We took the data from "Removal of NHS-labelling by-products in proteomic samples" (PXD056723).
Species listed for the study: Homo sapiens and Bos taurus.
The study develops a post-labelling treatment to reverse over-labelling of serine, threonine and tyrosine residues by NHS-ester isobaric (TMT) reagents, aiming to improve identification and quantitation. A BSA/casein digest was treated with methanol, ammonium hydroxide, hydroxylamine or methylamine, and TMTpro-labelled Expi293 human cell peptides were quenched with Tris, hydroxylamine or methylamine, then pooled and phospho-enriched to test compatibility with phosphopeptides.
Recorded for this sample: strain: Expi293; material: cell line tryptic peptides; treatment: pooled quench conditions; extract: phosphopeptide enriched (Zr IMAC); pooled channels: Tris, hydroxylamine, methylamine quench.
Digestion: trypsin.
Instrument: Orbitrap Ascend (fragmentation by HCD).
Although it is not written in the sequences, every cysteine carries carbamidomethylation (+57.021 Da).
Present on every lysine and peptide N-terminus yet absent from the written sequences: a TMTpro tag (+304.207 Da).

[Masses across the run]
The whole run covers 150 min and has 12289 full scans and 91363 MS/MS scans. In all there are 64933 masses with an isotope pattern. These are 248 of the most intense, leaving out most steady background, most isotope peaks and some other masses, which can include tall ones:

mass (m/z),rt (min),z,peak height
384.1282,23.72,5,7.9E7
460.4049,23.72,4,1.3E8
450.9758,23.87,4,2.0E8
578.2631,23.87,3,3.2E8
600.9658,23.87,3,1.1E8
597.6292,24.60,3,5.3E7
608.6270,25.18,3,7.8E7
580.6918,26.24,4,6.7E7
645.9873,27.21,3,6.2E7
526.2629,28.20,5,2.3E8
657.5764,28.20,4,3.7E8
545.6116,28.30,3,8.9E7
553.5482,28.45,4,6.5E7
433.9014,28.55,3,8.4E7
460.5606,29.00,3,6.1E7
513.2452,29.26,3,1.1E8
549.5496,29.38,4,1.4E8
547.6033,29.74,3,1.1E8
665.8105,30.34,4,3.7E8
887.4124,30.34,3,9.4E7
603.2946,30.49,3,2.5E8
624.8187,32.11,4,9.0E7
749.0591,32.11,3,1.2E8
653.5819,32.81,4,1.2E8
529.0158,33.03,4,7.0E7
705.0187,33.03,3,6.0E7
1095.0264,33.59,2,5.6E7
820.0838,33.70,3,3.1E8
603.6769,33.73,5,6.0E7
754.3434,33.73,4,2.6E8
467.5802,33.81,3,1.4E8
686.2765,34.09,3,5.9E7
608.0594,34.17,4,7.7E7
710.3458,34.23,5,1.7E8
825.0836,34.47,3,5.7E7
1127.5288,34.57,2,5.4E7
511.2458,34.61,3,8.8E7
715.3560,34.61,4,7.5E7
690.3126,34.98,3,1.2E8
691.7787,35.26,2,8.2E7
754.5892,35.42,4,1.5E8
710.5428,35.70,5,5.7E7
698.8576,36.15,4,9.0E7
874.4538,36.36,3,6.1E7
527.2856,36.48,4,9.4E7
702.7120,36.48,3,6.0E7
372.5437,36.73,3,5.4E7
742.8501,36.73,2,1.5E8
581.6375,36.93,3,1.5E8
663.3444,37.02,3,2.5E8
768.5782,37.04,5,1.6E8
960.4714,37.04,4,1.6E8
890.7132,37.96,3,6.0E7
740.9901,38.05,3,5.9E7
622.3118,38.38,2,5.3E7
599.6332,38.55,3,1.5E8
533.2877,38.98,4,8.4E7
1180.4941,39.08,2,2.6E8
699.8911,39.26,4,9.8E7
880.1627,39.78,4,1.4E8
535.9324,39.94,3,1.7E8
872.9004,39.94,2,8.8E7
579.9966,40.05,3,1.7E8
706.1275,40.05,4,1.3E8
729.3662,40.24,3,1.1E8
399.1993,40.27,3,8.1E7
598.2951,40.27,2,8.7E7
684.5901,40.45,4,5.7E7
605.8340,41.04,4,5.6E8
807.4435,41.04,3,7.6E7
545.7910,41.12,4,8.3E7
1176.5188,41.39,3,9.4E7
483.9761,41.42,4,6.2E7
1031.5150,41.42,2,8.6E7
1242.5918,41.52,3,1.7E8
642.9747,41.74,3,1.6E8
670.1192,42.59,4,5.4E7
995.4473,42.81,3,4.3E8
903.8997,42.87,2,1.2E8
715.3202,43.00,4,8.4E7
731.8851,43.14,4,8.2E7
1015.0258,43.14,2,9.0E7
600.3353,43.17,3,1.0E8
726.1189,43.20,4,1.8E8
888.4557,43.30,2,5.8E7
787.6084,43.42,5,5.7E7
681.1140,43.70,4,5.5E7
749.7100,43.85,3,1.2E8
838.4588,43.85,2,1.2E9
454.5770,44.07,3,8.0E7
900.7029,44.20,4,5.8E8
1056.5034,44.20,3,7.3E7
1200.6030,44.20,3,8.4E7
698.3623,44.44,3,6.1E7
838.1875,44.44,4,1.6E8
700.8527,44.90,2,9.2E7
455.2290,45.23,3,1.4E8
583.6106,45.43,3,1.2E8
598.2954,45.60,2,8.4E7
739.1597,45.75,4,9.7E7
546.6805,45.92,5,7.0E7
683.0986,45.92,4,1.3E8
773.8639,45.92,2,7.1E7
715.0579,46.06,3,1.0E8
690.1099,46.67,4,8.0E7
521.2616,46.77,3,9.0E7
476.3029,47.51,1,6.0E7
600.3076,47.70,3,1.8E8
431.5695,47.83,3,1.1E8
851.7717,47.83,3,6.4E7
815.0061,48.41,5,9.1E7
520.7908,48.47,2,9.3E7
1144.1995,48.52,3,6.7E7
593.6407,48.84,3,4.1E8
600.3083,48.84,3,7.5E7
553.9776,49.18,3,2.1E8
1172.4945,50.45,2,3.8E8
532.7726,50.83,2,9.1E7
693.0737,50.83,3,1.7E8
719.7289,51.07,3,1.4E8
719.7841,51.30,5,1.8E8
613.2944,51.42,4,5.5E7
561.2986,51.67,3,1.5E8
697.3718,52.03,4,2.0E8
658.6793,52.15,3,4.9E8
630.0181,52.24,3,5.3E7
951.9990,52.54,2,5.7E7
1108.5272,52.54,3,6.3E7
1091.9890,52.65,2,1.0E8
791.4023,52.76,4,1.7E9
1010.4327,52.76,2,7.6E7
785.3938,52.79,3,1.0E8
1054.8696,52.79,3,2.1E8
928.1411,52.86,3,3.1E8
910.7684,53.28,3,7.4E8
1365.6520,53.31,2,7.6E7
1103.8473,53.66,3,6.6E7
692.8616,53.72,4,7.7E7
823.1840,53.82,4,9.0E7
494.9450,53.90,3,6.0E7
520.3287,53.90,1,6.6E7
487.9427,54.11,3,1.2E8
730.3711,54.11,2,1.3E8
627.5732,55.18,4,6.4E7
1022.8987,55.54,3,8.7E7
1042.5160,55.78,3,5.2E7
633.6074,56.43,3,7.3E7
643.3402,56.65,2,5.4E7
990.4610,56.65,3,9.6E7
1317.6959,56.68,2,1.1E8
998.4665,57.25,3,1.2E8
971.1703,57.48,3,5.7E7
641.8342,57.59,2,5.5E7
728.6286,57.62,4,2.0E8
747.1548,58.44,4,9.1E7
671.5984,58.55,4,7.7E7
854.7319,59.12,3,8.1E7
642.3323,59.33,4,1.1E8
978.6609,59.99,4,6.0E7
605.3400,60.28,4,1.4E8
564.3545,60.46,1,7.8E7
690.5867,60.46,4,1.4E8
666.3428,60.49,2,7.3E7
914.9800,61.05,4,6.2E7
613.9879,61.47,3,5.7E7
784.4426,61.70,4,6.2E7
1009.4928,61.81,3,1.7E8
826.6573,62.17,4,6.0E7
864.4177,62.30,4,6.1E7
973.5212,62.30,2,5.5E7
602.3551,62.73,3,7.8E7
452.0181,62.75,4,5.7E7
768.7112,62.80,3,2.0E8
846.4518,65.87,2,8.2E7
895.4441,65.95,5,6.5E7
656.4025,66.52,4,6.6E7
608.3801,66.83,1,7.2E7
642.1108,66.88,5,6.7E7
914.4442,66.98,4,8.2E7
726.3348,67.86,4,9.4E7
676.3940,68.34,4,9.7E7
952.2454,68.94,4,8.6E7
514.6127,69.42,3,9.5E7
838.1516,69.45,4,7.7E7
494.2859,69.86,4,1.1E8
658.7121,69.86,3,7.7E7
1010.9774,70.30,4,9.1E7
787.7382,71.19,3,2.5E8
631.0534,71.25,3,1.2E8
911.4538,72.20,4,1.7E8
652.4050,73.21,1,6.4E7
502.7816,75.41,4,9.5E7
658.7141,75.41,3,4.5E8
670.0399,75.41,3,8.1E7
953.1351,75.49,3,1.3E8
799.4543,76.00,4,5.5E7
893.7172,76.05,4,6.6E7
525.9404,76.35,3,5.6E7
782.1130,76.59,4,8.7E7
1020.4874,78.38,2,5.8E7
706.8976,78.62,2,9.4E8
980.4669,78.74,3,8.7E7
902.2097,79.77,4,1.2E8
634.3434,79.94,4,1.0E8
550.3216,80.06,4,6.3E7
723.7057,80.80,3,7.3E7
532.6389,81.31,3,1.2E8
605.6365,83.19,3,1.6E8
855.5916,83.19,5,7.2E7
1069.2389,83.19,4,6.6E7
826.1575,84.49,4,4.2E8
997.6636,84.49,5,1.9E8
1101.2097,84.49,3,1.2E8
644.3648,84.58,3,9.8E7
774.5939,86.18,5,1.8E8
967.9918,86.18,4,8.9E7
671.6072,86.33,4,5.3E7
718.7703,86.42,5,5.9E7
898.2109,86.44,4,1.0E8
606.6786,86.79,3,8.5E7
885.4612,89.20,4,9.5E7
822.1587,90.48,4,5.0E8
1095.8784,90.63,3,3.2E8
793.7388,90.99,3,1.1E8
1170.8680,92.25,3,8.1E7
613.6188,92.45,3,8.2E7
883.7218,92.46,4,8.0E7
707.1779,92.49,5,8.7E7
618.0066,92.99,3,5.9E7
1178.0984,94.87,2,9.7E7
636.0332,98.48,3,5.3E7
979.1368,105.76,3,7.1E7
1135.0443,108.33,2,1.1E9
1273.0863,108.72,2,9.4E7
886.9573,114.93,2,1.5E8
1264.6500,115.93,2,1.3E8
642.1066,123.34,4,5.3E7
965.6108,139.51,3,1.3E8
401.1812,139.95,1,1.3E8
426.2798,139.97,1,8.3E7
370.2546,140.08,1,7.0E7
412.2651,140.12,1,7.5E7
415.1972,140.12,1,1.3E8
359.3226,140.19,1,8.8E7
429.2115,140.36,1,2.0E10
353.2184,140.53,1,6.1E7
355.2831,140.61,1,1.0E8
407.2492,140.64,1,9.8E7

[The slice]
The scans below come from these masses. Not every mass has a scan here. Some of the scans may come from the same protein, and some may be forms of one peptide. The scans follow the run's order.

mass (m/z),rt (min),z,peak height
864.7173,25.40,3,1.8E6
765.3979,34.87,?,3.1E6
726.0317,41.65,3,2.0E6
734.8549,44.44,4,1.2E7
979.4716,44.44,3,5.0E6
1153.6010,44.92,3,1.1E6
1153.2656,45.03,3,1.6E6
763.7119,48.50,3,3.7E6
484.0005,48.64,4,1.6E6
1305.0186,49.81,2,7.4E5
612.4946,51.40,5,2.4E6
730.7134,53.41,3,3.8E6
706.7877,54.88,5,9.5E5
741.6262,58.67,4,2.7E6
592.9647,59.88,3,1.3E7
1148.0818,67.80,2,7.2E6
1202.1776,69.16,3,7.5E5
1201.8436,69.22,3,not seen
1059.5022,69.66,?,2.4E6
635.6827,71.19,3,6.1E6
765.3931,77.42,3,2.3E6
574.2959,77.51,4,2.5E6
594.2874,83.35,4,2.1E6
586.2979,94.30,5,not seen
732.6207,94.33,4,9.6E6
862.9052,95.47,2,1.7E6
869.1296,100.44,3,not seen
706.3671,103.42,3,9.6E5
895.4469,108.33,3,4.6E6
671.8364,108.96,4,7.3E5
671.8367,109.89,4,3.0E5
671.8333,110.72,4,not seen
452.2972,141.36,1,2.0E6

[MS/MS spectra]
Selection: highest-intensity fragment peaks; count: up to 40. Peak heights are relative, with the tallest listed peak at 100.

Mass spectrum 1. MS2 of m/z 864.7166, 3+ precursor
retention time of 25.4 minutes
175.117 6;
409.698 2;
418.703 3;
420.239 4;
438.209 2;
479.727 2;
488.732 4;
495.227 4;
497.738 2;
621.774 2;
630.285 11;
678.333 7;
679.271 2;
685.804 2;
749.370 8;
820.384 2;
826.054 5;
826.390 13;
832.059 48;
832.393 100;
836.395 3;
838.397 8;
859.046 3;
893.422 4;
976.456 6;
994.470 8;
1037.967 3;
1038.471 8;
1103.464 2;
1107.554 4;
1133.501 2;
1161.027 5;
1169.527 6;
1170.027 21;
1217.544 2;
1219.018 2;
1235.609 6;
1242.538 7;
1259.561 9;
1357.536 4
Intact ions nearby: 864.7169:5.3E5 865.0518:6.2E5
Proposed peptides:
- DGSGGASGTLQPSSGGGSSNS(ph)RER [doubtful, 20%]
- DGSGGASGTLQPS(ph)SGGGSSNSRER [doubtful, 20%]
- DGSGGASGTLQPSSGGGSS(ph)NSRER [doubtful, 20%]
- DGSGGASGTLQPSSGGGS(ph)SNSRER [doubtful, 15%]
- another sequence or form [doubtful, 25%]
Source protein: Cyclin-dependent kinase 12 (CDK12, Q9NYV4), if the peptide is right
Fragment matches, assuming the first: y1 175.117 | y13 1357.536 | y13^2+ 679.271 | b1 420.239 | b5 678.333 | b6 749.370 | b7 836.395 | b8 893.422 | b9 994.470 | b10 1107.554 | b11 1235.609 | y13-H3PO4 1259.561 | y13-H3PO4^2+ 630.285 | y23-H3PO4^2+ 1037.967 | b9-H2O 976.456 | p-H3PO4^3+ 832.059 | p-NH3^3+ 859.046 | p-H3PO4^3+ M+1 832.393

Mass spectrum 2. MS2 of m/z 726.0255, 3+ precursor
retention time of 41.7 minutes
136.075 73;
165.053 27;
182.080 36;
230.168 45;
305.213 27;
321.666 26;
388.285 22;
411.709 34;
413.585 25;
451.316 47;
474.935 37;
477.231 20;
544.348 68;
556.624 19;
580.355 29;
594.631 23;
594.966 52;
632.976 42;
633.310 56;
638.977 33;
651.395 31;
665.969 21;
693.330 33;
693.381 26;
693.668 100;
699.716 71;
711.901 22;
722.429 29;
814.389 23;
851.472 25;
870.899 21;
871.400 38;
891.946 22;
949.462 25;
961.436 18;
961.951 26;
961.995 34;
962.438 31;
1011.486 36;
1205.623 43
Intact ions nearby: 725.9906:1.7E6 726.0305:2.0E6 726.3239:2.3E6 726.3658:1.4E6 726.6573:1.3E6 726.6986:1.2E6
Proposed peptides:
- RT(ph)PTMPQEEAAEK [fairly confident, 90%]
- RTPT(ph)MPQEEAAEK [doubtful, 5%]
Source protein: a variant or close relative of Cyclin-dependent kinase 12 (CDK12, Q9NYV4)
Fragment matches, assuming the first: y1 451.316 | y2 580.355 | y3 651.395 | y4 722.429 | y5 851.472 | y8 1205.623 | b2^2+ 321.666 | b2-H3PO4 544.348 | b4-H2O^2+ 411.709 | b5-H2O^2+ 477.231 | whole tag 305.213

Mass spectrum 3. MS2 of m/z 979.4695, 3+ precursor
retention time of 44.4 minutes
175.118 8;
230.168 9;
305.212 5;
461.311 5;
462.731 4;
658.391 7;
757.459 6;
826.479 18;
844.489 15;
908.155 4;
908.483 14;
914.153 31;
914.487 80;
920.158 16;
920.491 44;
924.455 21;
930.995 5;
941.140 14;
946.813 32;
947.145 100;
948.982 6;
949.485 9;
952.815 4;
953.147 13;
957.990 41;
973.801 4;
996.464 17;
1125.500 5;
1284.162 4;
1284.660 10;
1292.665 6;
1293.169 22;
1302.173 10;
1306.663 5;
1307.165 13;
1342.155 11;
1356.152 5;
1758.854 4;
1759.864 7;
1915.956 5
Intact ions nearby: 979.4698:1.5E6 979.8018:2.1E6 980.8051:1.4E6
Proposed peptides:
- RQS(ph)VS(ph)PPYKEPSAYQSSTR [fairly confident, 90%]
Source protein: Cyclin-dependent kinase 12 (CDK12, Q9NYV4)
Fragment matches: y1 175.118 | y9 996.464 | y10 1125.500 | y14^2+ 957.990 | b1 461.311 | y14-H2O^2+ 948.982 | b3-H3PO4 658.391 | b4-H3PO4 757.459 | b5-H3PO4 924.455 | b5-H3PO4^2+ 462.731 | p-H3PO4^3+ 946.813 | p-NH3^3+ 973.801 | whole tag 305.212 | p-H3PO4^3+ M+1 947.145 | y14-H2O^2+ M+1 949.485

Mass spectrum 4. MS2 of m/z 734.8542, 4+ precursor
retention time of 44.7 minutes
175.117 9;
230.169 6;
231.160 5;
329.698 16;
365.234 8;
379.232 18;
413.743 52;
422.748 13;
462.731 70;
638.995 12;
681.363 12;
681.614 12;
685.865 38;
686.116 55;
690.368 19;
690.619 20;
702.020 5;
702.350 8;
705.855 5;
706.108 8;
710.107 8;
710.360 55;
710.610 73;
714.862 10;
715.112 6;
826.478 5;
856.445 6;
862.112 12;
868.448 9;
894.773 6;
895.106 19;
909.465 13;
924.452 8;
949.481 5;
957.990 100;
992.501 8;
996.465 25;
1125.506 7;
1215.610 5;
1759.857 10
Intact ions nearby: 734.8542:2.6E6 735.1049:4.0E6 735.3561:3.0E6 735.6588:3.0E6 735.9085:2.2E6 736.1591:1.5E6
Same neutral mass as scan 3, in a different charge state and at about the same time. Shared peaks include scan 3's y1, y9, y10 and y14^2+.
Proposed peptides:
- RQS(ph)VS(ph)PPYKEPSAYQSSTR [fairly confident, 90%]
Source protein: Cyclin-dependent kinase 12 (CDK12, Q9NYV4)
Fragment matches: y1 175.117 | y9 996.465 | y10 1125.506 | y13^2+ 909.465 | y14^2+ 957.990 | y14^3+ 638.995 | b1^2+ 231.160 | y14-NH3^2+ 949.481 | y15-H3PO4^2+ 992.501 | b3-H3PO4^2+ 329.698 | b4-H3PO4^2+ 379.232 | b5-H3PO4 924.452 | b5-H3PO4^2+ 462.731 | p-H3PO4^4+ 710.360 | p-H3PO4^4+ M+1 710.610

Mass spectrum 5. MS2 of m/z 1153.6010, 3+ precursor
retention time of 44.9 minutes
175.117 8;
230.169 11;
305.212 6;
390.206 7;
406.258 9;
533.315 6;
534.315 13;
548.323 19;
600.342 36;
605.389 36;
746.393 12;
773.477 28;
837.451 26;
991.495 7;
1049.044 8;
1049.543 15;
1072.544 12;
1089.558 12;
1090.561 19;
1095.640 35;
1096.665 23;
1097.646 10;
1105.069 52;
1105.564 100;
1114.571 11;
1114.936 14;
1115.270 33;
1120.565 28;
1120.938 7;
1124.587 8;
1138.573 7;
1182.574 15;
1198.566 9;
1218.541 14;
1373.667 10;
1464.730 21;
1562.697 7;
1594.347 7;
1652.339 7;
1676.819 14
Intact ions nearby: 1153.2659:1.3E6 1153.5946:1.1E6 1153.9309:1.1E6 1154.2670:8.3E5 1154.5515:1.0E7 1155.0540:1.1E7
Proposed peptides:
- ETTSGTSTEPVKNSS(ph)PAPPQPAPGK isolated at M+1 [doubtful, 35%]
- ETTSGTSTEPVKNS(ph)SPAPPQPAPGK isolated at M+1 [doubtful, 10%]
- another sequence or form [tentative, 55%]
Source protein: Cyclin-dependent kinase 12 (CDK12, Q9NYV4), if the peptide is right
Fragment matches, assuming the first: y3 605.389 | y5 773.477 | y8 1095.640 | y8^2+ 548.323 | b9 1198.566 | b15-H3PO4^2+ 1049.044 | a1 406.258 | whole tag 305.212 | b15-H3PO4^2+ M+1 1049.543

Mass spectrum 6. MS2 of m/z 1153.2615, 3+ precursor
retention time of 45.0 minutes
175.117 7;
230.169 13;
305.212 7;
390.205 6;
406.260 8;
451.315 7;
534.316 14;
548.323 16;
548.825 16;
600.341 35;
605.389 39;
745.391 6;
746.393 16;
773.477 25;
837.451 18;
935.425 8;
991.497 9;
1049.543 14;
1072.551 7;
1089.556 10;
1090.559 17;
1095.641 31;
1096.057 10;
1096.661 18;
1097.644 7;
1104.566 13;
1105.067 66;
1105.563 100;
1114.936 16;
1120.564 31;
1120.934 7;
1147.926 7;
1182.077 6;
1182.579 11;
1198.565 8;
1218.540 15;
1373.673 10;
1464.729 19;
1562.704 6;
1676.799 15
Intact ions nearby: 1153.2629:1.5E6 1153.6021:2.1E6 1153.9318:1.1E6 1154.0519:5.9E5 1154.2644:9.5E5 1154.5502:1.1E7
Proposed peptides:
- ETTSGTSTEPVKNSS(ph)PAPPQPAPGK [tentative, 40%]
- ETTSGTSTEPVKNS(ph)SPAPPQPAPGK [doubtful, 10%]
- another sequence or form [tentative, 50%]
Source protein: Cyclin-dependent kinase 12 (CDK12, Q9NYV4), if the peptide is right
Fragment matches, assuming the first: y1 451.315 | y3 605.389 | y5 773.477 | y8 1095.641 | y8^2+ 548.323 | b9 1198.565 | b17^2+ 1182.077 | a1 406.260 | whole tag 305.212 | y8^2+ M+1 548.825 | b17^2+ M+1 1182.579

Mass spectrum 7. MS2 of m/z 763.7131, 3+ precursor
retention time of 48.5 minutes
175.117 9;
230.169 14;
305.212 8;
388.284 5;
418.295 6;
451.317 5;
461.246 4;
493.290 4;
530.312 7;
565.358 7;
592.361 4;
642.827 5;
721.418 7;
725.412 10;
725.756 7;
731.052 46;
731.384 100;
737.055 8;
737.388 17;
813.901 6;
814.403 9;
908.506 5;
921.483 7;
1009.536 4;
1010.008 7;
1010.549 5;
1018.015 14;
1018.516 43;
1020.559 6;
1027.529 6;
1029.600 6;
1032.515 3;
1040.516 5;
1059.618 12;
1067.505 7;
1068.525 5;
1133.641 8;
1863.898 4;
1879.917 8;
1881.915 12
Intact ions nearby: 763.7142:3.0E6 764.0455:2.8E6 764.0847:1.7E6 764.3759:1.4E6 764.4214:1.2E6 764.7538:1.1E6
Proposed peptides:
- LYNSEESRPYT(ph)NK [leaning, 65%]
- LYNSEES(ph)RPYTNK [doubtful, 15%]
- LYNSEESRPY(ph)TNK [doubtful, 5%]
- another sequence or form [doubtful, 15%]
Source protein: Cyclin-dependent kinase 12 (CDK12, Q9NYV4), if the peptide is right
Fragment matches, assuming the first: y1 451.317 | y2 565.358 | b1 418.295 | b6 1040.516 | y5-H3PO4 908.506 | b11-H3PO4^2+ 813.901 | p-H3PO4^3+ 731.052 | whole tag 305.212 | p-H3PO4^3+ M+1 731.384 | b11-H3PO4^2+ M+1 814.403

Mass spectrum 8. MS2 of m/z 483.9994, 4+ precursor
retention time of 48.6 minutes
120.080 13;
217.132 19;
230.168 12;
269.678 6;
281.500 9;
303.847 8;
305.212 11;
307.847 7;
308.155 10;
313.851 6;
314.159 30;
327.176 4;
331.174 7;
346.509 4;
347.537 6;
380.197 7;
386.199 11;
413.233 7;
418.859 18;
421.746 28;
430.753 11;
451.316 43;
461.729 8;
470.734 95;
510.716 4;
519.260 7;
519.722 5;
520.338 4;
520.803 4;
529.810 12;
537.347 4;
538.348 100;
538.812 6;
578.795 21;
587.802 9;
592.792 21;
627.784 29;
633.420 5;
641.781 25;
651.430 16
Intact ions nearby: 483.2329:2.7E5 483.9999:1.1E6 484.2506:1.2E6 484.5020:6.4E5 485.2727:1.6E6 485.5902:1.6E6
Proposed peptides:
- RRS(ph)SS(ph)PFLSK [tentative, 50%]
- RRSS(ph)S(ph)PFLSK [doubtful, 35%]
- RRS(ph)S(ph)SPFLSK [doubtful, 10%]
Source protein: Cyclin-dependent kinase 12 (CDK12, Q9NYV4)
Fragment matches, assuming the first: y1 451.316 | y2 538.348 | y2^2+ 269.678 | y3 651.430 | b5^2+ 519.722 | b7^2+ 641.781 | y2-H2O 520.338 | y3-H2O 633.420 | b5-H3PO4^2+ 470.734 | b5-H2O^2+ 510.716 | b6-H3PO4^2+ 519.260 | b7-H3PO4^2+ 592.792 | imm(F) 120.080 | whole tag 305.212

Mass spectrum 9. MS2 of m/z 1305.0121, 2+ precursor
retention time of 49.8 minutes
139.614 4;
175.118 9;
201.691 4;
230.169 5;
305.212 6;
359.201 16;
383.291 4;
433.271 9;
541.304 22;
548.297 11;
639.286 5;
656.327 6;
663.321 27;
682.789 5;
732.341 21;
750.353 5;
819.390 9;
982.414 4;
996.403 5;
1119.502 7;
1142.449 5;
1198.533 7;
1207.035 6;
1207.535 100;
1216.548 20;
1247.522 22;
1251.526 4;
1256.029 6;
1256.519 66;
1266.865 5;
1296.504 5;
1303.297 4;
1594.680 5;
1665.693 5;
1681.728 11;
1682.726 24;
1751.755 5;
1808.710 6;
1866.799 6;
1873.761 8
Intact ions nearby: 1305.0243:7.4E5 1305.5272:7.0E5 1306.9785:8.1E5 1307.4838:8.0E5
Proposed peptides:
- QDDS(ph)PSGASYGQDYDLS(ph)PSR [leaning, 80%]
- QDDSPS(ph)GASYGQDYDLS(ph)PSR [doubtful, 15%]
Source protein: Cyclin-dependent kinase 12 (CDK12, Q9NYV4)
Fragment matches, assuming the first: y1 175.118 | y3 359.201 | y5 639.286 | b1 433.271 | b2 548.297 | b3 663.321 | b8 1142.449 | y5-H3PO4 541.304 | y6-H3PO4 656.327 | y7-H3PO4 819.390 | y10-H3PO4 1119.502 | y16-H3PO4 1681.728 | b4-H3PO4 732.341 | b6-H2O 996.403 | b13-H3PO4 1594.680 | p-H3PO4^2+ 1256.029 | p-NH3^2+ 1296.504 | whole tag 305.212

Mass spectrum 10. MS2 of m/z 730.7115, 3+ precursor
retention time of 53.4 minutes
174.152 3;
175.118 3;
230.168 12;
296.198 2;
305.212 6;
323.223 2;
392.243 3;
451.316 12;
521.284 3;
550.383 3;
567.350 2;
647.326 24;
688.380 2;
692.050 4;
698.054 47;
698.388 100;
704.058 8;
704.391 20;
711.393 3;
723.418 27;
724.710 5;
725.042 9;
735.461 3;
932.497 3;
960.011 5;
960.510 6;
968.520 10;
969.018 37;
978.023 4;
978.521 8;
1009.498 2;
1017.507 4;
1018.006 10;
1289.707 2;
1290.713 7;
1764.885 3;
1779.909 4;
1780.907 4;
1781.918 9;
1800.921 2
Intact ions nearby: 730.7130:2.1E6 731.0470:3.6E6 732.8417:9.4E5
Proposed peptides:
- SEGS(ph)PSQRLENAVK [confident, 99%]
Source protein: Mitogen-activated protein kinase kinase kinase kinase 4 (MAP4K4, O95819)
Fragment matches: y1 451.316 | y2 550.383 | y4 735.461 | y7^2+ 567.350 | y10^2+ 723.418 | b1 392.243 | b2 521.284 | b4-H3PO4 647.326 | p-H3PO4^3+ 698.054 | p-H2O^3+ 724.710 | p-NH3^3+ 725.042 | whole tag 305.212 | p-H3PO4^3+ M+1 698.388

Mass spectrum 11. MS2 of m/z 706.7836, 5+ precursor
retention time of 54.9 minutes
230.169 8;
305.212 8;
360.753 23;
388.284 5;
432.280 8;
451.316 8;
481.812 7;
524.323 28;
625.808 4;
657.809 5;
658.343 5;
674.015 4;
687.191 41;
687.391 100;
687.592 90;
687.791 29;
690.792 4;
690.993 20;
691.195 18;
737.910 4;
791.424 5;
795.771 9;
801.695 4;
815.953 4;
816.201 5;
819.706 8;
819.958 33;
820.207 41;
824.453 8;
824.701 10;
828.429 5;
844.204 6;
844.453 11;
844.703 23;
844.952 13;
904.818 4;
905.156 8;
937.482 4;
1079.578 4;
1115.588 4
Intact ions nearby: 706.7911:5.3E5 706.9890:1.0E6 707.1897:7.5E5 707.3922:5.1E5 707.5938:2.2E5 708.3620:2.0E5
Proposed peptides:
- KGS(ph)VVNVNPTNTRPQSDTPEIRK [fairly confident, 90%]
Source protein: Mitogen-activated protein kinase kinase kinase kinase 4 (MAP4K4, O95819)
Fragment matches: y1 451.316 | y3^2+ 360.753 | y6^2+ 524.323 | y10^2+ 737.910 | y11^2+ 815.953 | y16^2+ 1079.578 | b17^3+ 828.429 | b20^3+ 937.482 | b3-H3PO4^2+ 432.280 | b4-H3PO4^2+ 481.812 | p-H3PO4^5+ 687.191 | whole tag 305.212 | p-H3PO4^5+ M+1 687.391 | p-H3PO4^5+ M+2 687.592 | p-H3PO4^5+ M+3 687.791

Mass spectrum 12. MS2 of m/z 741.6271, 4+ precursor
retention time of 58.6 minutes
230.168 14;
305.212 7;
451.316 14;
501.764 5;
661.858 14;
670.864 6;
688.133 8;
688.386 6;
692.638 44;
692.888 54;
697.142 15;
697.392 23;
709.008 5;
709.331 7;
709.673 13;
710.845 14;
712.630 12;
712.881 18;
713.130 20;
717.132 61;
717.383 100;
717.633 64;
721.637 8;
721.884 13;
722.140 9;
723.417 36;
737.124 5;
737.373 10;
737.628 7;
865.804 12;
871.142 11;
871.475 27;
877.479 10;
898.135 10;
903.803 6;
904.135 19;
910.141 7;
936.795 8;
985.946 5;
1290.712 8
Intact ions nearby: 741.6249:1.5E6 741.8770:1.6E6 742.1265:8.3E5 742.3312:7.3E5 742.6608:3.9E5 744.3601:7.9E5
Proposed peptides:
- SS(ph)SKSEGS(ph)PSQRLENAVK [doubtful, 15%]
- SSSKS(ph)EGS(ph)PSQRLENAVK [doubtful, 10%]
- SSS(ph)KSEGS(ph)PSQRLENAVK [doubtful, 10%]
- S(ph)SSKSEGS(ph)PSQRLENAVK [doubtful, 10%]
- another sequence or form [tentative, 55%]
Source protein: Mitogen-activated protein kinase kinase kinase kinase 4 (MAP4K4, O95819), if the peptide is right
Fragment matches, assuming the first: y1 451.316 | y10^2+ 723.417 | b8-H3PO4^2+ 710.845 | p-H3PO4^4+ 717.132 | p-H2O^4+ 737.124 | p-NH3^4+ 737.373 | whole tag 305.212 | p-H3PO4^4+ M+1 717.383 | p-H3PO4^4+ M+2 717.633 | p-NH3^4+ M+1 737.628

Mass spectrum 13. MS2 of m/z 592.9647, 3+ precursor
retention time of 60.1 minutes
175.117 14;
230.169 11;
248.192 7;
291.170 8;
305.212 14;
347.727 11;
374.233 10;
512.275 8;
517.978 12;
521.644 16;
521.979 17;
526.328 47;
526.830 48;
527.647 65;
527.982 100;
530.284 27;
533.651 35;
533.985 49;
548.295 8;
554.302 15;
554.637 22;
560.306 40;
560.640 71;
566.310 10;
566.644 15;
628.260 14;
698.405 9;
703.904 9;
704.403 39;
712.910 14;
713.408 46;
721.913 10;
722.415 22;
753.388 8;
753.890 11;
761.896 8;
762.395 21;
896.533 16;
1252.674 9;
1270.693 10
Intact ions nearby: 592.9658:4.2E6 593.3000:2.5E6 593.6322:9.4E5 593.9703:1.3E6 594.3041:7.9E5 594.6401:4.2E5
Proposed peptides:
- S(ph)SS(ph)PFLSKR [tentative, 40%]
- SS(ph)S(ph)PFLSKR [doubtful, 25%]
- S(ph)S(ph)SPFLSKR [doubtful, 20%]
- another sequence or form [doubtful, 15%]
Source protein: Cyclin-dependent kinase 12 (CDK12, Q9NYV4)
Fragment matches, assuming the first: y1 175.117 | y3^2+ 347.727 | y6^2+ 526.328 | b3-H3PO4 628.260 | p-H3PO4^3+ 560.306 | whole tag 305.212 | y6^2+ M+1 526.830 | p-H3PO4^3+ M+1 560.640

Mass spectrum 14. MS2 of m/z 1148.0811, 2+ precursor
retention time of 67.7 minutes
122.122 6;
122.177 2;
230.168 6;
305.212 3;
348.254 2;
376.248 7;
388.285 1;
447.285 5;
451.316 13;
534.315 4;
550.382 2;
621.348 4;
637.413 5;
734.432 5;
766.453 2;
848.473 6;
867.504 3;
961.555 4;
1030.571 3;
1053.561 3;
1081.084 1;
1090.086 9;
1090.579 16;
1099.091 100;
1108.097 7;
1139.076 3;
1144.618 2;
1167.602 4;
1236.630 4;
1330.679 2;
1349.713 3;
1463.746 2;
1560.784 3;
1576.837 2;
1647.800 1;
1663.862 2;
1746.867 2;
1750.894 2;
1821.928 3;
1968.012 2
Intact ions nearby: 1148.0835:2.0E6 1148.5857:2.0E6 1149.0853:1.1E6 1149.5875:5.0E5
Proposed peptides:
- AASSLNLS(ph)NGETESVK [confident, 99%]
Source protein: Mitogen-activated protein kinase kinase kinase kinase 4 (MAP4K4, O95819)
Fragment matches: y1 451.316 | y2 550.382 | y3 637.413 | y4 766.453 | y5 867.504 | y7 1053.561 | y8 1167.602 | b1 376.248 | b2 447.285 | b3 534.315 | b4 621.348 | b5 734.432 | b6 848.473 | b7 961.555 | y9-H3PO4 1236.630 | y10-H3PO4 1349.713 | y11-H3PO4 1463.746 | y12-H3PO4 1576.837 | y13-H3PO4 1663.862 | y14-H3PO4 1750.894 | y15-H3PO4 1821.928 | b8-H3PO4 1030.571 | b9-H3PO4 1144.618 | b11-H3PO4 1330.679 | b13-H3PO4 1560.784 | b14-H3PO4 1647.800 | b15-H3PO4 1746.867 | a1 348.254 | p-H3PO4^2+ 1099.091 | p-H2O^2+ 1139.076 | whole tag 305.212

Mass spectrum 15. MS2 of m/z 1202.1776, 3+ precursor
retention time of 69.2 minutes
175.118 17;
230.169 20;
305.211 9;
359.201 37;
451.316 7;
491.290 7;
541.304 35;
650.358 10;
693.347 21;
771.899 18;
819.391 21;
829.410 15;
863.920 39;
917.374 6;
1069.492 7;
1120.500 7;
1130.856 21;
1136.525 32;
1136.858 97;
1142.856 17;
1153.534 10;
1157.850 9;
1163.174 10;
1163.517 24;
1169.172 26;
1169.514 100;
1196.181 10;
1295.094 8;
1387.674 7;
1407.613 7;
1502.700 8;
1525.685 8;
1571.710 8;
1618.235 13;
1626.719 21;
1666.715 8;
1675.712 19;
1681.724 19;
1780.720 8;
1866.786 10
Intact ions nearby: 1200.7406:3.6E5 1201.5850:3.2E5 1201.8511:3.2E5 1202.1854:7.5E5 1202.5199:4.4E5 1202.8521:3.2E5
Proposed peptides:
- WSDSSKQDDS(ph)PSGASYGQDYDLS(ph)PSR isolated at M+1 [fairly confident, 90%]
Source protein: Cyclin-dependent kinase 12 (CDK12, Q9NYV4)
Fragment matches: y1 175.118 | y3 359.201 | y7 917.374 | b1 491.290 | b3 693.347 | b6^2+ 650.358 | b8^2+ 771.899 | b9^2+ 829.410 | y5-H3PO4 541.304 | y7-H3PO4 819.391 | y16-H3PO4 1681.724 | b10-H3PO4^2+ 863.920 | b19-H3PO4^2+ 1295.094 | whole tag 305.211

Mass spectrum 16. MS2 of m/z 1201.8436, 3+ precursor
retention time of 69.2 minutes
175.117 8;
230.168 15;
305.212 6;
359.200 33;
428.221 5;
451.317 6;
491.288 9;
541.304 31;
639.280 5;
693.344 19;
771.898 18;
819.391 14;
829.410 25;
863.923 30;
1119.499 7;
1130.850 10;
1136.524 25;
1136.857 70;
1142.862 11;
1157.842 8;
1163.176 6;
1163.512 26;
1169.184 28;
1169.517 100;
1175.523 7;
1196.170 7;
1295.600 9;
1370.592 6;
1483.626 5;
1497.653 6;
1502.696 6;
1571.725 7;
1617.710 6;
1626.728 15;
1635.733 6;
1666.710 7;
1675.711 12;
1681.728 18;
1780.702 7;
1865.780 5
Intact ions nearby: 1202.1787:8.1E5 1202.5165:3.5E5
Proposed peptides:
- WSDSSKQDDS(ph)PSGASYGQDYDLS(ph)PSR [fairly confident, 90%]
Source protein: Cyclin-dependent kinase 12 (CDK12, Q9NYV4)
Fragment matches: y1 175.117 | y3 359.200 | y5 639.280 | b1 491.288 | b3 693.344 | b8^2+ 771.898 | b9^2+ 829.410 | y4-H3PO4 428.221 | y5-H3PO4 541.304 | y7-H3PO4 819.391 | y10-H3PO4 1119.499 | y14-H3PO4 1497.653 | y16-H3PO4 1681.728 | b10-H3PO4^2+ 863.923 | p-H3PO4^3+ 1169.184 | p-NH3^3+ 1196.170 | whole tag 305.212 | p-H3PO4^3+ M+1 1169.517

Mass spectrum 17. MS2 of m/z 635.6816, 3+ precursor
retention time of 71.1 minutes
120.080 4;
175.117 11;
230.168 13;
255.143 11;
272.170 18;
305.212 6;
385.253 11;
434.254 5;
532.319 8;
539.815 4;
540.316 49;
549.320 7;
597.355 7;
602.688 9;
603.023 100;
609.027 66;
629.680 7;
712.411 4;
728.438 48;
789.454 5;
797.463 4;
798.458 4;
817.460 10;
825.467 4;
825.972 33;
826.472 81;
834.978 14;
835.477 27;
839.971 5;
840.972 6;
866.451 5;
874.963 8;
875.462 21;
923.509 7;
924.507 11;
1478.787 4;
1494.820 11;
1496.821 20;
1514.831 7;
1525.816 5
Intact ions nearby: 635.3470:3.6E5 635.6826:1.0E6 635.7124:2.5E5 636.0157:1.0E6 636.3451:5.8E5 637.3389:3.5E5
Proposed peptides:
- ESKGS(ph)PVFLPR [fairly confident, 95%]
Source protein: Cyclin-dependent kinase 12 (CDK12, Q9NYV4)
Fragment matches: y1 175.117 | y2 272.170 | y3 385.253 | y4 532.319 | y6 728.438 | b1 434.254 | y2-NH3 255.143 | y7-H3PO4 797.463 | b5-H3PO4^2+ 540.316 | p-H3PO4^3+ 603.023 | p-H2O^3+ 629.680 | imm(F) 120.080 | whole tag 305.212

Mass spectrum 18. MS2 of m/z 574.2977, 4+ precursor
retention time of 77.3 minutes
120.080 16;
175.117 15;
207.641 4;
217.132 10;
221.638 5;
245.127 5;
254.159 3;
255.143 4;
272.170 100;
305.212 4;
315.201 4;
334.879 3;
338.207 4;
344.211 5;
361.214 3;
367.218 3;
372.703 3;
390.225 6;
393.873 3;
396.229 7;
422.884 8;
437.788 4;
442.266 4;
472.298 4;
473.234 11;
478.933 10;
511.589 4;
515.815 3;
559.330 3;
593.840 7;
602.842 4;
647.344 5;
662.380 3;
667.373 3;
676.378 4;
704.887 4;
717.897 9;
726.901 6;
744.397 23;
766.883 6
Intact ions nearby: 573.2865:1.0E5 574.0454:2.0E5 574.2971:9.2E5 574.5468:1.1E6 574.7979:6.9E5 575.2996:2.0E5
Proposed peptides:
- HKS(ph)SSSFTPFIDPR [fairly confident, 85%]
- HKSS(ph)SSFTPFIDPR [doubtful, 10%]
Source protein: Mitogen-activated protein kinase kinase kinase kinase 4 (MAP4K4, O95819)
Fragment matches, assuming the first: y1 175.117 | y2 272.170 | y5 647.344 | y6 744.397 | y6^2+ 372.703 | b1 442.266 | b1^2+ 221.638 | b2^2+ 437.788 | y2-H2O 254.159 | y2-NH3 255.143 | b3-H3PO4^2+ 472.298 | b4-H3PO4^2+ 515.815 | b5-H3PO4^2+ 559.330 | b6-H3PO4^2+ 602.842 | b7-H3PO4^2+ 676.378 | b8-H3PO4^2+ 726.901 | b8-H2O^2+ 766.883 | int. PF-CO 217.132 | int. PF 245.127 | int. PFID 473.234 | imm(F) 120.080 | whole tag 305.212

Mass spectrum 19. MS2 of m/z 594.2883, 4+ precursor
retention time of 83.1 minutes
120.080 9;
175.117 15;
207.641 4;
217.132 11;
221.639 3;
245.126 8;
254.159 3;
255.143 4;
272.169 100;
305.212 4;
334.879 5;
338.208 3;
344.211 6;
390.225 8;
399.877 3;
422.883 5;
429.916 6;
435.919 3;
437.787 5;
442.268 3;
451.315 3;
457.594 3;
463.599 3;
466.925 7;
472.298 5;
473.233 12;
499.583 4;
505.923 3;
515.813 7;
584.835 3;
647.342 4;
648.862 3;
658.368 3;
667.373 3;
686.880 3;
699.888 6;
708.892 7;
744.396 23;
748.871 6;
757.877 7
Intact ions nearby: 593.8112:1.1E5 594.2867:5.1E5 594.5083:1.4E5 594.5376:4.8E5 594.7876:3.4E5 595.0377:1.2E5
Proposed peptides:
- HKS(ph)SSSFT(ph)PFIDPR [tentative, 45%]
- HKS(ph)SSS(ph)FTPFIDPR [doubtful, 20%]
- HKS(ph)SS(ph)SFTPFIDPR [doubtful, 15%]
- HKSS(ph)SSFT(ph)PFIDPR [doubtful, 5%]
Source protein: Mitogen-activated protein kinase kinase kinase kinase 4 (MAP4K4, O95819)
Fragment matches, assuming the first: y1 175.117 | y2 272.169 | y5 647.342 | y6 744.396 | b1 442.268 | b1^2+ 221.639 | b2^2+ 437.787 | y2-H2O 254.159 | y2-NH3 255.143 | b3-H3PO4^2+ 472.298 | b4-H3PO4^2+ 515.813 | int. PF-CO 217.132 | int. PF 245.126 | int. PFID 473.233 | imm(F) 120.080 | whole tag 305.212

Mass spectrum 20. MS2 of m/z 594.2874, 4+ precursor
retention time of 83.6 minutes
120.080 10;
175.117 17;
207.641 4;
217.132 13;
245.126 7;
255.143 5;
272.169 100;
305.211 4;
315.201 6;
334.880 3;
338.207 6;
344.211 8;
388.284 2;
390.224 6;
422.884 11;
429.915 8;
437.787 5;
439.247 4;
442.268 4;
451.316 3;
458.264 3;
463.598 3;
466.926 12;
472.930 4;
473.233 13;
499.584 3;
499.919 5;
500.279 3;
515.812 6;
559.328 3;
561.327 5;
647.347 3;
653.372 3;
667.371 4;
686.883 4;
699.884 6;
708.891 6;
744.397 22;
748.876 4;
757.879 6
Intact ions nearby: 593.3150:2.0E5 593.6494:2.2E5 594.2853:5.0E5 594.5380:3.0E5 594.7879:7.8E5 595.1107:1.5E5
Proposed peptides:
- HKSS(ph)SSFT(ph)PFIDPR [tentative, 40%]
- HKS(ph)SSSFT(ph)PFIDPR [doubtful, 25%]
- HKSS(ph)SS(ph)FTPFIDPR [doubtful, 15%]
- HKS(ph)SSS(ph)FTPFIDPR [doubtful, 10%]
- another sequence or form [doubtful, 10%]
Source protein: Mitogen-activated protein kinase kinase kinase kinase 4 (MAP4K4, O95819)
Fragment matches, assuming the first: y1 175.117 | y2 272.169 | y4 500.279 | y5 647.347 | y6 744.397 | b1 442.268 | b2^2+ 437.787 | y2-NH3 255.143 | b4-H3PO4^2+ 515.812 | b5-H3PO4^2+ 559.328 | int. PF-CO 217.132 | int. PF 245.126 | int. PFID 473.233 | imm(F) 120.080 | whole tag 305.211

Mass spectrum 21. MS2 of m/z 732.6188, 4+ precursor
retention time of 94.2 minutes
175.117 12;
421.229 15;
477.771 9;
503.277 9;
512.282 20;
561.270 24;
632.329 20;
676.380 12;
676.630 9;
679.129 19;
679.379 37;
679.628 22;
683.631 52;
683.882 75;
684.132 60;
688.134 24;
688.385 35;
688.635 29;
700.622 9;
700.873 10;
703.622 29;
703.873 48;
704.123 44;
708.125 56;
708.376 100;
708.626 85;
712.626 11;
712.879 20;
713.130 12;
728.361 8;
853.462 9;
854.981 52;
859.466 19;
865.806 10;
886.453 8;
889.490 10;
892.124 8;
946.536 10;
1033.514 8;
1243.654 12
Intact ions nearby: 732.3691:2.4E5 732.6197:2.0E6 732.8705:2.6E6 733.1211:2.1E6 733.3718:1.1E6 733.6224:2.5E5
Proposed peptides:
- S(ph)RHSSIS(ph)PVRLPLNSSLGAELSR [tentative, 60%]
- SRHSS(ph)IS(ph)PVRLPLNSSLGAELSR [doubtful, 15%]
- SRHS(ph)SIS(ph)PVRLPLNSSLGAELSR [doubtful, 10%]
Source protein: Cyclin-dependent kinase 12 (CDK12, Q9NYV4)
Fragment matches, assuming the first: y1 175.117 | y6 632.329 | y10 1033.514 | y12 1243.654 | y16^2+ 854.981 | b16^3+ 728.361 | y17-H3PO4^2+ 889.490 | b5-H3PO4^2+ 421.229 | b6-H3PO4^2+ 477.771 | b7-H3PO4^2+ 561.270 | p-H3PO4^4+ 708.125 | p-H3PO4^4+ M+1 708.376 | p-H3PO4^4+ M+2 708.626

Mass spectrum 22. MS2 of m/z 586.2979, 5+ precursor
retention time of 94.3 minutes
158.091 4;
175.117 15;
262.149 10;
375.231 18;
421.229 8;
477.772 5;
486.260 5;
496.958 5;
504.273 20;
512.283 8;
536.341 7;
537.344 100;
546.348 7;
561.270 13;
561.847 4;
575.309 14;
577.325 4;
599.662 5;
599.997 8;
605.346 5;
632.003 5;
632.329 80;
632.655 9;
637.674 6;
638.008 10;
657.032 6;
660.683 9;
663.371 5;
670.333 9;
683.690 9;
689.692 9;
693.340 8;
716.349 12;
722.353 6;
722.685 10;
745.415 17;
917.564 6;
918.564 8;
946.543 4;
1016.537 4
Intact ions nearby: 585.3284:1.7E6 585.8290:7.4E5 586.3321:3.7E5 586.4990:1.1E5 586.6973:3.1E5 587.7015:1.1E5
Proposed peptides:
- S(ph)RHSSIS(ph)PVRLPLNSSLGAELSR [tentative, 40%]
- SRHSS(ph)IS(ph)PVRLPLNSSLGAELSR [doubtful, 25%]
- SRHS(ph)SIS(ph)PVRLPLNSSLGAELSR [doubtful, 25%]
Source protein: Cyclin-dependent kinase 12 (CDK12, Q9NYV4)
Fragment matches, assuming the first: y1 175.117 | y2 262.149 | y3 375.231 | y4 504.273 | y5 575.309 | y6 632.329 | y7 745.415 | b14^3+ 670.333 | y1-NH3 158.091 | y4-H2O 486.260 | b5-H3PO4^2+ 421.229 | b6-H3PO4^2+ 477.772 | b7-H3PO4^2+ 561.270

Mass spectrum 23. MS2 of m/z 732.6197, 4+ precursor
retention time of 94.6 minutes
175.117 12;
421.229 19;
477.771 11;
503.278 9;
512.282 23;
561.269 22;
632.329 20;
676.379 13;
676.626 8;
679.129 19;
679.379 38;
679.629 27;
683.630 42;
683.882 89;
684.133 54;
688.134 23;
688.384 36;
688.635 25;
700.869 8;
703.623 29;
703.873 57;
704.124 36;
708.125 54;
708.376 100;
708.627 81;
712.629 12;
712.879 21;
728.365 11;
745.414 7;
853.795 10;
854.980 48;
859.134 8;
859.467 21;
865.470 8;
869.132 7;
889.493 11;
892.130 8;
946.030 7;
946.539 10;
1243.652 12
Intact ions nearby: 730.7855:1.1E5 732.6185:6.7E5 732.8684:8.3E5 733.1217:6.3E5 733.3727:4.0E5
Proposed peptides:
- S(ph)RHSSIS(ph)PVRLPLNSSLGAELSR [tentative, 50%]
- SRHSS(ph)IS(ph)PVRLPLNSSLGAELSR [doubtful, 30%]
- SRHS(ph)SIS(ph)PVRLPLNSSLGAELSR [doubtful, 10%]
Source protein: Cyclin-dependent kinase 12 (CDK12, Q9NYV4)
Fragment matches, assuming the first: y1 175.117 | y6 632.329 | y7 745.414 | y12 1243.652 | y16^2+ 854.980 | y17-H3PO4^2+ 889.493 | y18-H3PO4^2+ 946.030 | b5-H3PO4^2+ 421.229 | b6-H3PO4^2+ 477.771 | b7-H3PO4^2+ 561.269 | p-H3PO4^4+ 708.125 | p-H3PO4^4+ M+1 708.376 | p-H3PO4^4+ M+2 708.627 | y18-H3PO4^2+ M+1 946.539

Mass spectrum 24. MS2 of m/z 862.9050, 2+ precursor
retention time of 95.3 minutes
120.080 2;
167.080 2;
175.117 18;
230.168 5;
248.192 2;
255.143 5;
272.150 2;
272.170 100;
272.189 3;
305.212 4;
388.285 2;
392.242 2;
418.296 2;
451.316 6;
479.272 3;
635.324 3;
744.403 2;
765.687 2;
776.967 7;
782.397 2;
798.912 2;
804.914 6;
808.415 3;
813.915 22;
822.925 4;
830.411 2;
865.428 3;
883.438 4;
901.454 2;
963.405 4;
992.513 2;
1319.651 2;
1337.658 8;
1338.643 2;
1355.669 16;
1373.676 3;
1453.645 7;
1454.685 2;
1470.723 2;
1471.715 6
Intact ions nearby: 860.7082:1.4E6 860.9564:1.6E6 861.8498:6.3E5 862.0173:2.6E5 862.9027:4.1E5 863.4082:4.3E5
Relative to scan 18, the neutral mass is about 569.37 Da lighter. Shared peaks include scan 18's y1, y2 and y6.
Proposed peptides:
- SSS(ph)SFTPFIDPR [tentative, 50%]
- SSSS(ph)FTPFIDPR [tentative, 45%]
Source protein: Mitogen-activated protein kinase kinase kinase kinase 4 (MAP4K4, O95819)
Fragment matches, assuming the first: y1 175.117 | y2 272.170 | y6 744.403 | y8 992.513 | b1 392.242 | b2 479.272 | b10 1453.645 | y2-NH3 255.143 | b4-H3PO4 635.324 | b5-H3PO4 782.397 | b6-H3PO4 883.438 | b6-H2O 963.405 | b10-H3PO4 1355.669 | p-H3PO4^2+ 813.915 | imm(F) 120.080 | whole tag 305.212

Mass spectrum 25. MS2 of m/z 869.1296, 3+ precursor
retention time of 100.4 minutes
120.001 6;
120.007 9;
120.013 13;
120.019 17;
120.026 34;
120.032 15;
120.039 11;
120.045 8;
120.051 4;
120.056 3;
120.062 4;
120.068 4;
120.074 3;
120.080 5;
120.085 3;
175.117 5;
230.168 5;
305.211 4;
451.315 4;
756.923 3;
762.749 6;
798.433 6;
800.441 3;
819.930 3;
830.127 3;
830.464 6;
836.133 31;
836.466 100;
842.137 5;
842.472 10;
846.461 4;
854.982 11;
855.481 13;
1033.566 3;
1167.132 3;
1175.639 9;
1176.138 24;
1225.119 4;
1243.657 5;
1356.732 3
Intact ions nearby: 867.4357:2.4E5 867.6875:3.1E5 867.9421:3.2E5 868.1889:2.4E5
Proposed peptides:
- HSSIS(ph)PVRLPLNSSLGAELSR isolated at M+1 [tentative, 60%]
- HS(ph)SISPVRLPLNSSLGAELSR isolated at M+1 [doubtful, 15%]
- HSS(ph)ISPVRLPLNSSLGAELSR isolated at M+1 [doubtful, 15%]
Source protein: Cyclin-dependent kinase 12 (CDK12, Q9NYV4)
Fragment matches, assuming the first: y1 175.117 | y12 1243.657 | y13 1356.732 | y14^2+ 756.923 | y16^2+ 854.982 | y16-NH3^2+ 846.461 | b5-H3PO4 798.433 | p-H3PO4^3+ 836.133 | whole tag 305.211 | p-H3PO4^3+ M+1 836.466 | y16^2+ M+1 855.481

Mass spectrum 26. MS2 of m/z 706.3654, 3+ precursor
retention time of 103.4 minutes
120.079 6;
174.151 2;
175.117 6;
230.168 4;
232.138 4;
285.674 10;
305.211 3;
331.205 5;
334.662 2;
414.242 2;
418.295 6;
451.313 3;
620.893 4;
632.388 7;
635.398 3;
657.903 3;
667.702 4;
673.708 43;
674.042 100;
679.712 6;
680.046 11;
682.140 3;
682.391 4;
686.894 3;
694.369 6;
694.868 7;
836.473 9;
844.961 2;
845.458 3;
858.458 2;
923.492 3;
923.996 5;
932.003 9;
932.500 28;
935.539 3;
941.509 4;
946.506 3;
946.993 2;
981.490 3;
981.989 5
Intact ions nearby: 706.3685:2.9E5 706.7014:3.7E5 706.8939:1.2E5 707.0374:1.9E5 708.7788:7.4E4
Proposed peptides:
- LVDFGVSAQLDRT(ph)VGR [confident, 98%]
Source protein: Mitogen-activated protein kinase kinase kinase kinase 4 (MAP4K4, O95819) (or a close relative)
Fragment matches: y1 175.117 | y2 232.138 | y3 331.205 | y5^2+ 334.662 | b1 418.295 | b3 632.388 | b5 836.473 | b6 935.539 | y4-H3PO4 414.242 | y5-H3PO4^2+ 285.674 | y13-H3PO4^2+ 694.369 | b13-H3PO4^2+ 844.961 | p-H3PO4^3+ 673.708 | imm(F) 120.079 | whole tag 305.211 | p-H3PO4^3+ M+1 674.042 | y13-H3PO4^2+ M+1 694.868 | b13-H3PO4^2+ M+1 845.458

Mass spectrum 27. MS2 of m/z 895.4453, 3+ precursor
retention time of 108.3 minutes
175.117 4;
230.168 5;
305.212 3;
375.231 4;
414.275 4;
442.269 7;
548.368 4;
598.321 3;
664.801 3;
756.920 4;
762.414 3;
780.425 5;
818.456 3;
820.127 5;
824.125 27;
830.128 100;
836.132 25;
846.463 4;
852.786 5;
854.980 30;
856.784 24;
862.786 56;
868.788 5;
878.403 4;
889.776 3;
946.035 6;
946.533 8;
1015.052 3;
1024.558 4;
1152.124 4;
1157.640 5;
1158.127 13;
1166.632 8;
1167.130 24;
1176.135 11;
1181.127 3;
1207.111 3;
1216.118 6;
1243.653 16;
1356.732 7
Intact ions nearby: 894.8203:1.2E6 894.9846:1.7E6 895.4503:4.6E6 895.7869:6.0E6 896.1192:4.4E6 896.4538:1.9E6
Proposed peptides:
- HSS(ph)IS(ph)PVRLPLNSSLGAELSR [tentative, 60%]
- HS(ph)SIS(ph)PVRLPLNSSLGAELSR [doubtful, 30%]
Source protein: Cyclin-dependent kinase 12 (CDK12, Q9NYV4)
Fragment matches, assuming the first: y1 175.117 | y3 375.231 | y12 1243.653 | y13 1356.732 | y14^2+ 756.920 | y16^2+ 854.980 | b1 442.269 | b8^2+ 664.801 | y16-NH3^2+ 846.463 | y18-H3PO4^2+ 946.035 | b3-H3PO4 598.321 | b5-H3PO4 878.403 | a1 414.275 | p-H3PO4^3+ 862.786 | p-NH3^3+ 889.776 | whole tag 305.212 | y18-H3PO4^2+ M+1 946.533

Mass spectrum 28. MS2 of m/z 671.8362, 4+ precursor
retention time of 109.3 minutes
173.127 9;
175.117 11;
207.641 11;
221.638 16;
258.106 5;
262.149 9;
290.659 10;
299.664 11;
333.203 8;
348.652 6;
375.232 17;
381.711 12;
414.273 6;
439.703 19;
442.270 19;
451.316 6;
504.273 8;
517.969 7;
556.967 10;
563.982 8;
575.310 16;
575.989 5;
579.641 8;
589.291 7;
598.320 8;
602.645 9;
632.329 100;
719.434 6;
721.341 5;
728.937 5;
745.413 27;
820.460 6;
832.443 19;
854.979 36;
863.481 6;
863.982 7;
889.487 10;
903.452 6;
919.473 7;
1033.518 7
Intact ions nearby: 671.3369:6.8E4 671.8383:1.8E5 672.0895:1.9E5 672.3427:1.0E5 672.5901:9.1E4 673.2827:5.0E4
Proposed peptides:
- HSS(ph)IS(ph)PVRLPLNSSLGAELSR [leaning, 65%]
- HS(ph)SIS(ph)PVRLPLNSSLGAELSR [doubtful, 30%]
Source protein: Cyclin-dependent kinase 12 (CDK12, Q9NYV4)
Fragment matches, assuming the first: y1 175.117 | y2 262.149 | y3 375.232 | y4 504.273 | y5 575.310 | y6 632.329 | y7 745.413 | y8 832.443 | y9 919.473 | y10 1033.518 | y16^2+ 854.979 | b1 442.270 | b1^2+ 221.638 | b3^2+ 348.652 | b9^2+ 721.341 | b12^3+ 589.291 | y17-H3PO4^2+ 889.487 | b3-H3PO4 598.320 | b3-H3PO4^2+ 299.664 | b5-H3PO4^2+ 439.703 | a1 414.273 | int. GAE 258.106

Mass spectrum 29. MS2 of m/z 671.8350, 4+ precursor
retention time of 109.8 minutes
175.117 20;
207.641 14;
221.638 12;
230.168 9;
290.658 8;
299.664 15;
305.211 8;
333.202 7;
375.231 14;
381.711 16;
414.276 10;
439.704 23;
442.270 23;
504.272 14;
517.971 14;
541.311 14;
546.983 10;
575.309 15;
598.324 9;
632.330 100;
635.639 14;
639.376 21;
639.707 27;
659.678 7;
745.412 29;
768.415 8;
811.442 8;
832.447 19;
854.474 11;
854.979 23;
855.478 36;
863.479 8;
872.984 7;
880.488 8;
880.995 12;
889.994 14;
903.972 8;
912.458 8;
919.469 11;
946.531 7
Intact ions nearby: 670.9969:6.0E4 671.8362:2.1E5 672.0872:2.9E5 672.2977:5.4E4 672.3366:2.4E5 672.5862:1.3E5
Proposed peptides:
- HSS(ph)IS(ph)PVRLPLNSSLGAELSR [leaning, 70%]
- HS(ph)SIS(ph)PVRLPLNSSLGAELSR [doubtful, 25%]
Source protein: Cyclin-dependent kinase 12 (CDK12, Q9NYV4)
Fragment matches, assuming the first: y1 175.117 | y3 375.231 | y4 504.272 | y5 575.309 | y6 632.330 | y7 745.412 | y8 832.447 | y9 919.469 | y16^2+ 854.979 | b1 442.270 | b1^2+ 221.638 | b3-H3PO4 598.324 | b3-H3PO4^2+ 299.664 | b5-H3PO4^2+ 439.704 | a1 414.276 | whole tag 305.211 | y16^2+ M+1 855.478

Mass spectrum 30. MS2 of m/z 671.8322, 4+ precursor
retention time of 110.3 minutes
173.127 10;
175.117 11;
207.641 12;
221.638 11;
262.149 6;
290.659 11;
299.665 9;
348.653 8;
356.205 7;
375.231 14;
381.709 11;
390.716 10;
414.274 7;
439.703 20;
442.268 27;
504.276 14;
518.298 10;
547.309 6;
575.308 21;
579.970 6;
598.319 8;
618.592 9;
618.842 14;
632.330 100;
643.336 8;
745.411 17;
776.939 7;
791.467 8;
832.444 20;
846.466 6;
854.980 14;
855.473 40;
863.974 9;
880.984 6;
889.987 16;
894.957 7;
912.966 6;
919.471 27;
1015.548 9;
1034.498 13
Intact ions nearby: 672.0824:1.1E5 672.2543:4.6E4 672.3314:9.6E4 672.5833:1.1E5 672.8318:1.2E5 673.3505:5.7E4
Proposed peptides:
- HSS(ph)IS(ph)PVRLPLNSSLGAELSR [tentative, 60%]
- HS(ph)SIS(ph)PVRLPLNSSLGAELSR [doubtful, 35%]
Source protein: Cyclin-dependent kinase 12 (CDK12, Q9NYV4)
Fragment matches, assuming the first: y1 175.117 | y2 262.149 | y3 375.231 | y4 504.276 | y5 575.308 | y6 632.330 | y7 745.411 | y8 832.444 | y9 919.471 | y16^2+ 854.980 | b1 442.268 | b1^2+ 221.638 | b3^2+ 348.653 | y16-NH3^2+ 846.466 | b3-H3PO4 598.319 | b3-H3PO4^2+ 299.665 | b4-H3PO4^2+ 356.205 | b5-H3PO4^2+ 439.703 | a1 414.274

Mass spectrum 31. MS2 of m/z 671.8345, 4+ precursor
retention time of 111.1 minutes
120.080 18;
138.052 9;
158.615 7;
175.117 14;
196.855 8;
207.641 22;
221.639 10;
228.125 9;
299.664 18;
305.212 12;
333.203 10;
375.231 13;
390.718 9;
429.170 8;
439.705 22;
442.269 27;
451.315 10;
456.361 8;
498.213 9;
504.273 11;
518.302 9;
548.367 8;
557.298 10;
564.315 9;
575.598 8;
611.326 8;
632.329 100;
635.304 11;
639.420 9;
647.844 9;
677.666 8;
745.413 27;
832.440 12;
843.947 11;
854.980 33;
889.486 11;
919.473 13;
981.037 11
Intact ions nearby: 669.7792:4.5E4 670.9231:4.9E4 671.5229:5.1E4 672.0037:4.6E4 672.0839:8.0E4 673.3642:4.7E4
Proposed peptides:
- HSS(ph)IS(ph)PVRLPLNSSLGAELSR [leaning, 65%]
- HS(ph)SIS(ph)PVRLPLNSSLGAELSR [doubtful, 35%]
Source protein: Cyclin-dependent kinase 12 (CDK12, Q9NYV4)
Fragment matches, assuming the first: y1 175.117 | y3 375.231 | y4 504.273 | y6 632.329 | y7 745.413 | y8 832.440 | y9 919.473 | y16^2+ 854.980 | b1 442.269 | b1^2+ 221.639 | y5-H2O 557.298 | y17-H3PO4^2+ 889.486 | b3-H3PO4^2+ 299.664 | b5-H3PO4^2+ 439.705 | whole tag 305.212

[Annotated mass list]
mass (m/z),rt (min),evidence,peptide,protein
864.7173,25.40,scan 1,DGSGGASGTLQPSSGGGSSNS(ph)RER (only a guess),"CDK12, if the peptide is right"
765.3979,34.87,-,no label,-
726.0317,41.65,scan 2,RT(ph)PTMPQEEAAEK (site uncertain),a variant or close relative of CDK12
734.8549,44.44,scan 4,RQS(ph)VS(ph)PPYKEPSAYQSSTR,CDK12
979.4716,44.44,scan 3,RQS(ph)VS(ph)PPYKEPSAYQSSTR,CDK12
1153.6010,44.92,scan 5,ETTSGTSTEPVKNSS(ph)PAPPQPAPGK isolated at M+1 (only a guess),"CDK12, if the peptide is right"
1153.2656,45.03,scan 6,ETTSGTSTEPVKNSS(ph)PAPPQPAPGK (only a guess),"CDK12, if the peptide is right"
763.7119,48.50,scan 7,LYNSEESRPYT(ph)NK (uncertain),"CDK12, if the peptide is right"
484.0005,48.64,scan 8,RRS(ph)SS(ph)PFLSK (site uncertain),CDK12
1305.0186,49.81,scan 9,QDDS(ph)PSGASYGQDYDLS(ph)PSR (site uncertain),CDK12
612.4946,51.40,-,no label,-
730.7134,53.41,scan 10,SEGS(ph)PSQRLENAVK,MAP4K4
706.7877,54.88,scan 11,KGS(ph)VVNVNPTNTRPQSDTPEIRK,MAP4K4
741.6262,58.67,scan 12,SS(ph)SKSEGS(ph)PSQRLENAVK (only a guess),"MAP4K4, if the peptide is right"
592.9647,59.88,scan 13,S(ph)SS(ph)PFLSKR (site uncertain),CDK12
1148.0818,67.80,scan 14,AASSLNLS(ph)NGETESVK,MAP4K4
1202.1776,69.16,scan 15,WSDSSKQDDS(ph)PSGASYGQDYDLS(ph)PSR isolated at M+1,CDK12
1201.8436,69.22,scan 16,WSDSSKQDDS(ph)PSGASYGQDYDLS(ph)PSR,CDK12
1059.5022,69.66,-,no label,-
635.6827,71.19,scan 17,ESKGS(ph)PVFLPR,CDK12
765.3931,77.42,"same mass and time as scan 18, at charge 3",HKS(ph)SSSFTPFIDPR (site uncertain),MAP4K4
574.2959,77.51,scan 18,HKS(ph)SSSFTPFIDPR (site uncertain),MAP4K4
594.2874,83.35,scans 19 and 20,HKS(ph)SSSFT(ph)PFIDPR (site uncertain),MAP4K4
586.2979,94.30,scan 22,S(ph)RHSSIS(ph)PVRLPLNSSLGAELSR (site uncertain),CDK12
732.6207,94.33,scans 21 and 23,S(ph)RHSSIS(ph)PVRLPLNSSLGAELSR (site uncertain),CDK12
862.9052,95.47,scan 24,SSS(ph)SFTPFIDPR (site uncertain),MAP4K4
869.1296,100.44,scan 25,HSSIS(ph)PVRLPLNSSLGAELSR isolated at M+1 (site uncertain),CDK12
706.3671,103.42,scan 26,LVDFGVSAQLDRT(ph)VGR,MAP4K4 (or a close relative)
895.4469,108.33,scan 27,HSS(ph)IS(ph)PVRLPLNSSLGAELSR (site uncertain),CDK12
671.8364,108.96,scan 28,HSS(ph)IS(ph)PVRLPLNSSLGAELSR (site uncertain),CDK12
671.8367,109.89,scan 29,HSS(ph)IS(ph)PVRLPLNSSLGAELSR (site uncertain),CDK12
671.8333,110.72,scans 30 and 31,HSS(ph)IS(ph)PVRLPLNSSLGAELSR (site uncertain),CDK12
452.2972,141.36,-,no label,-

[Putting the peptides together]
- Scans 2, 3, 4, 8, 9, 13, 15, 16, 17, 21, 22, 23, 25, 27, 28, 29, 30 and 31: 9 peptides of Cyclin-dependent kinase 12 (CDK12, Q9NYV4) or of its close relatives. Scans 1, 5, 6 and 7 may belong here too.
- Scans 10, 11, 14, 18, 19, 20, 24 and 26: 6 peptides of Mitogen-activated protein kinase kinase kinase kinase 4 (MAP4K4, O95819). These scans cover residues 169-184, 712-725, 798-813, 850-863 and 898-920 of its 1239 residues. 1 of the peptides could also come from a close relative. Scan 12 may belong here too.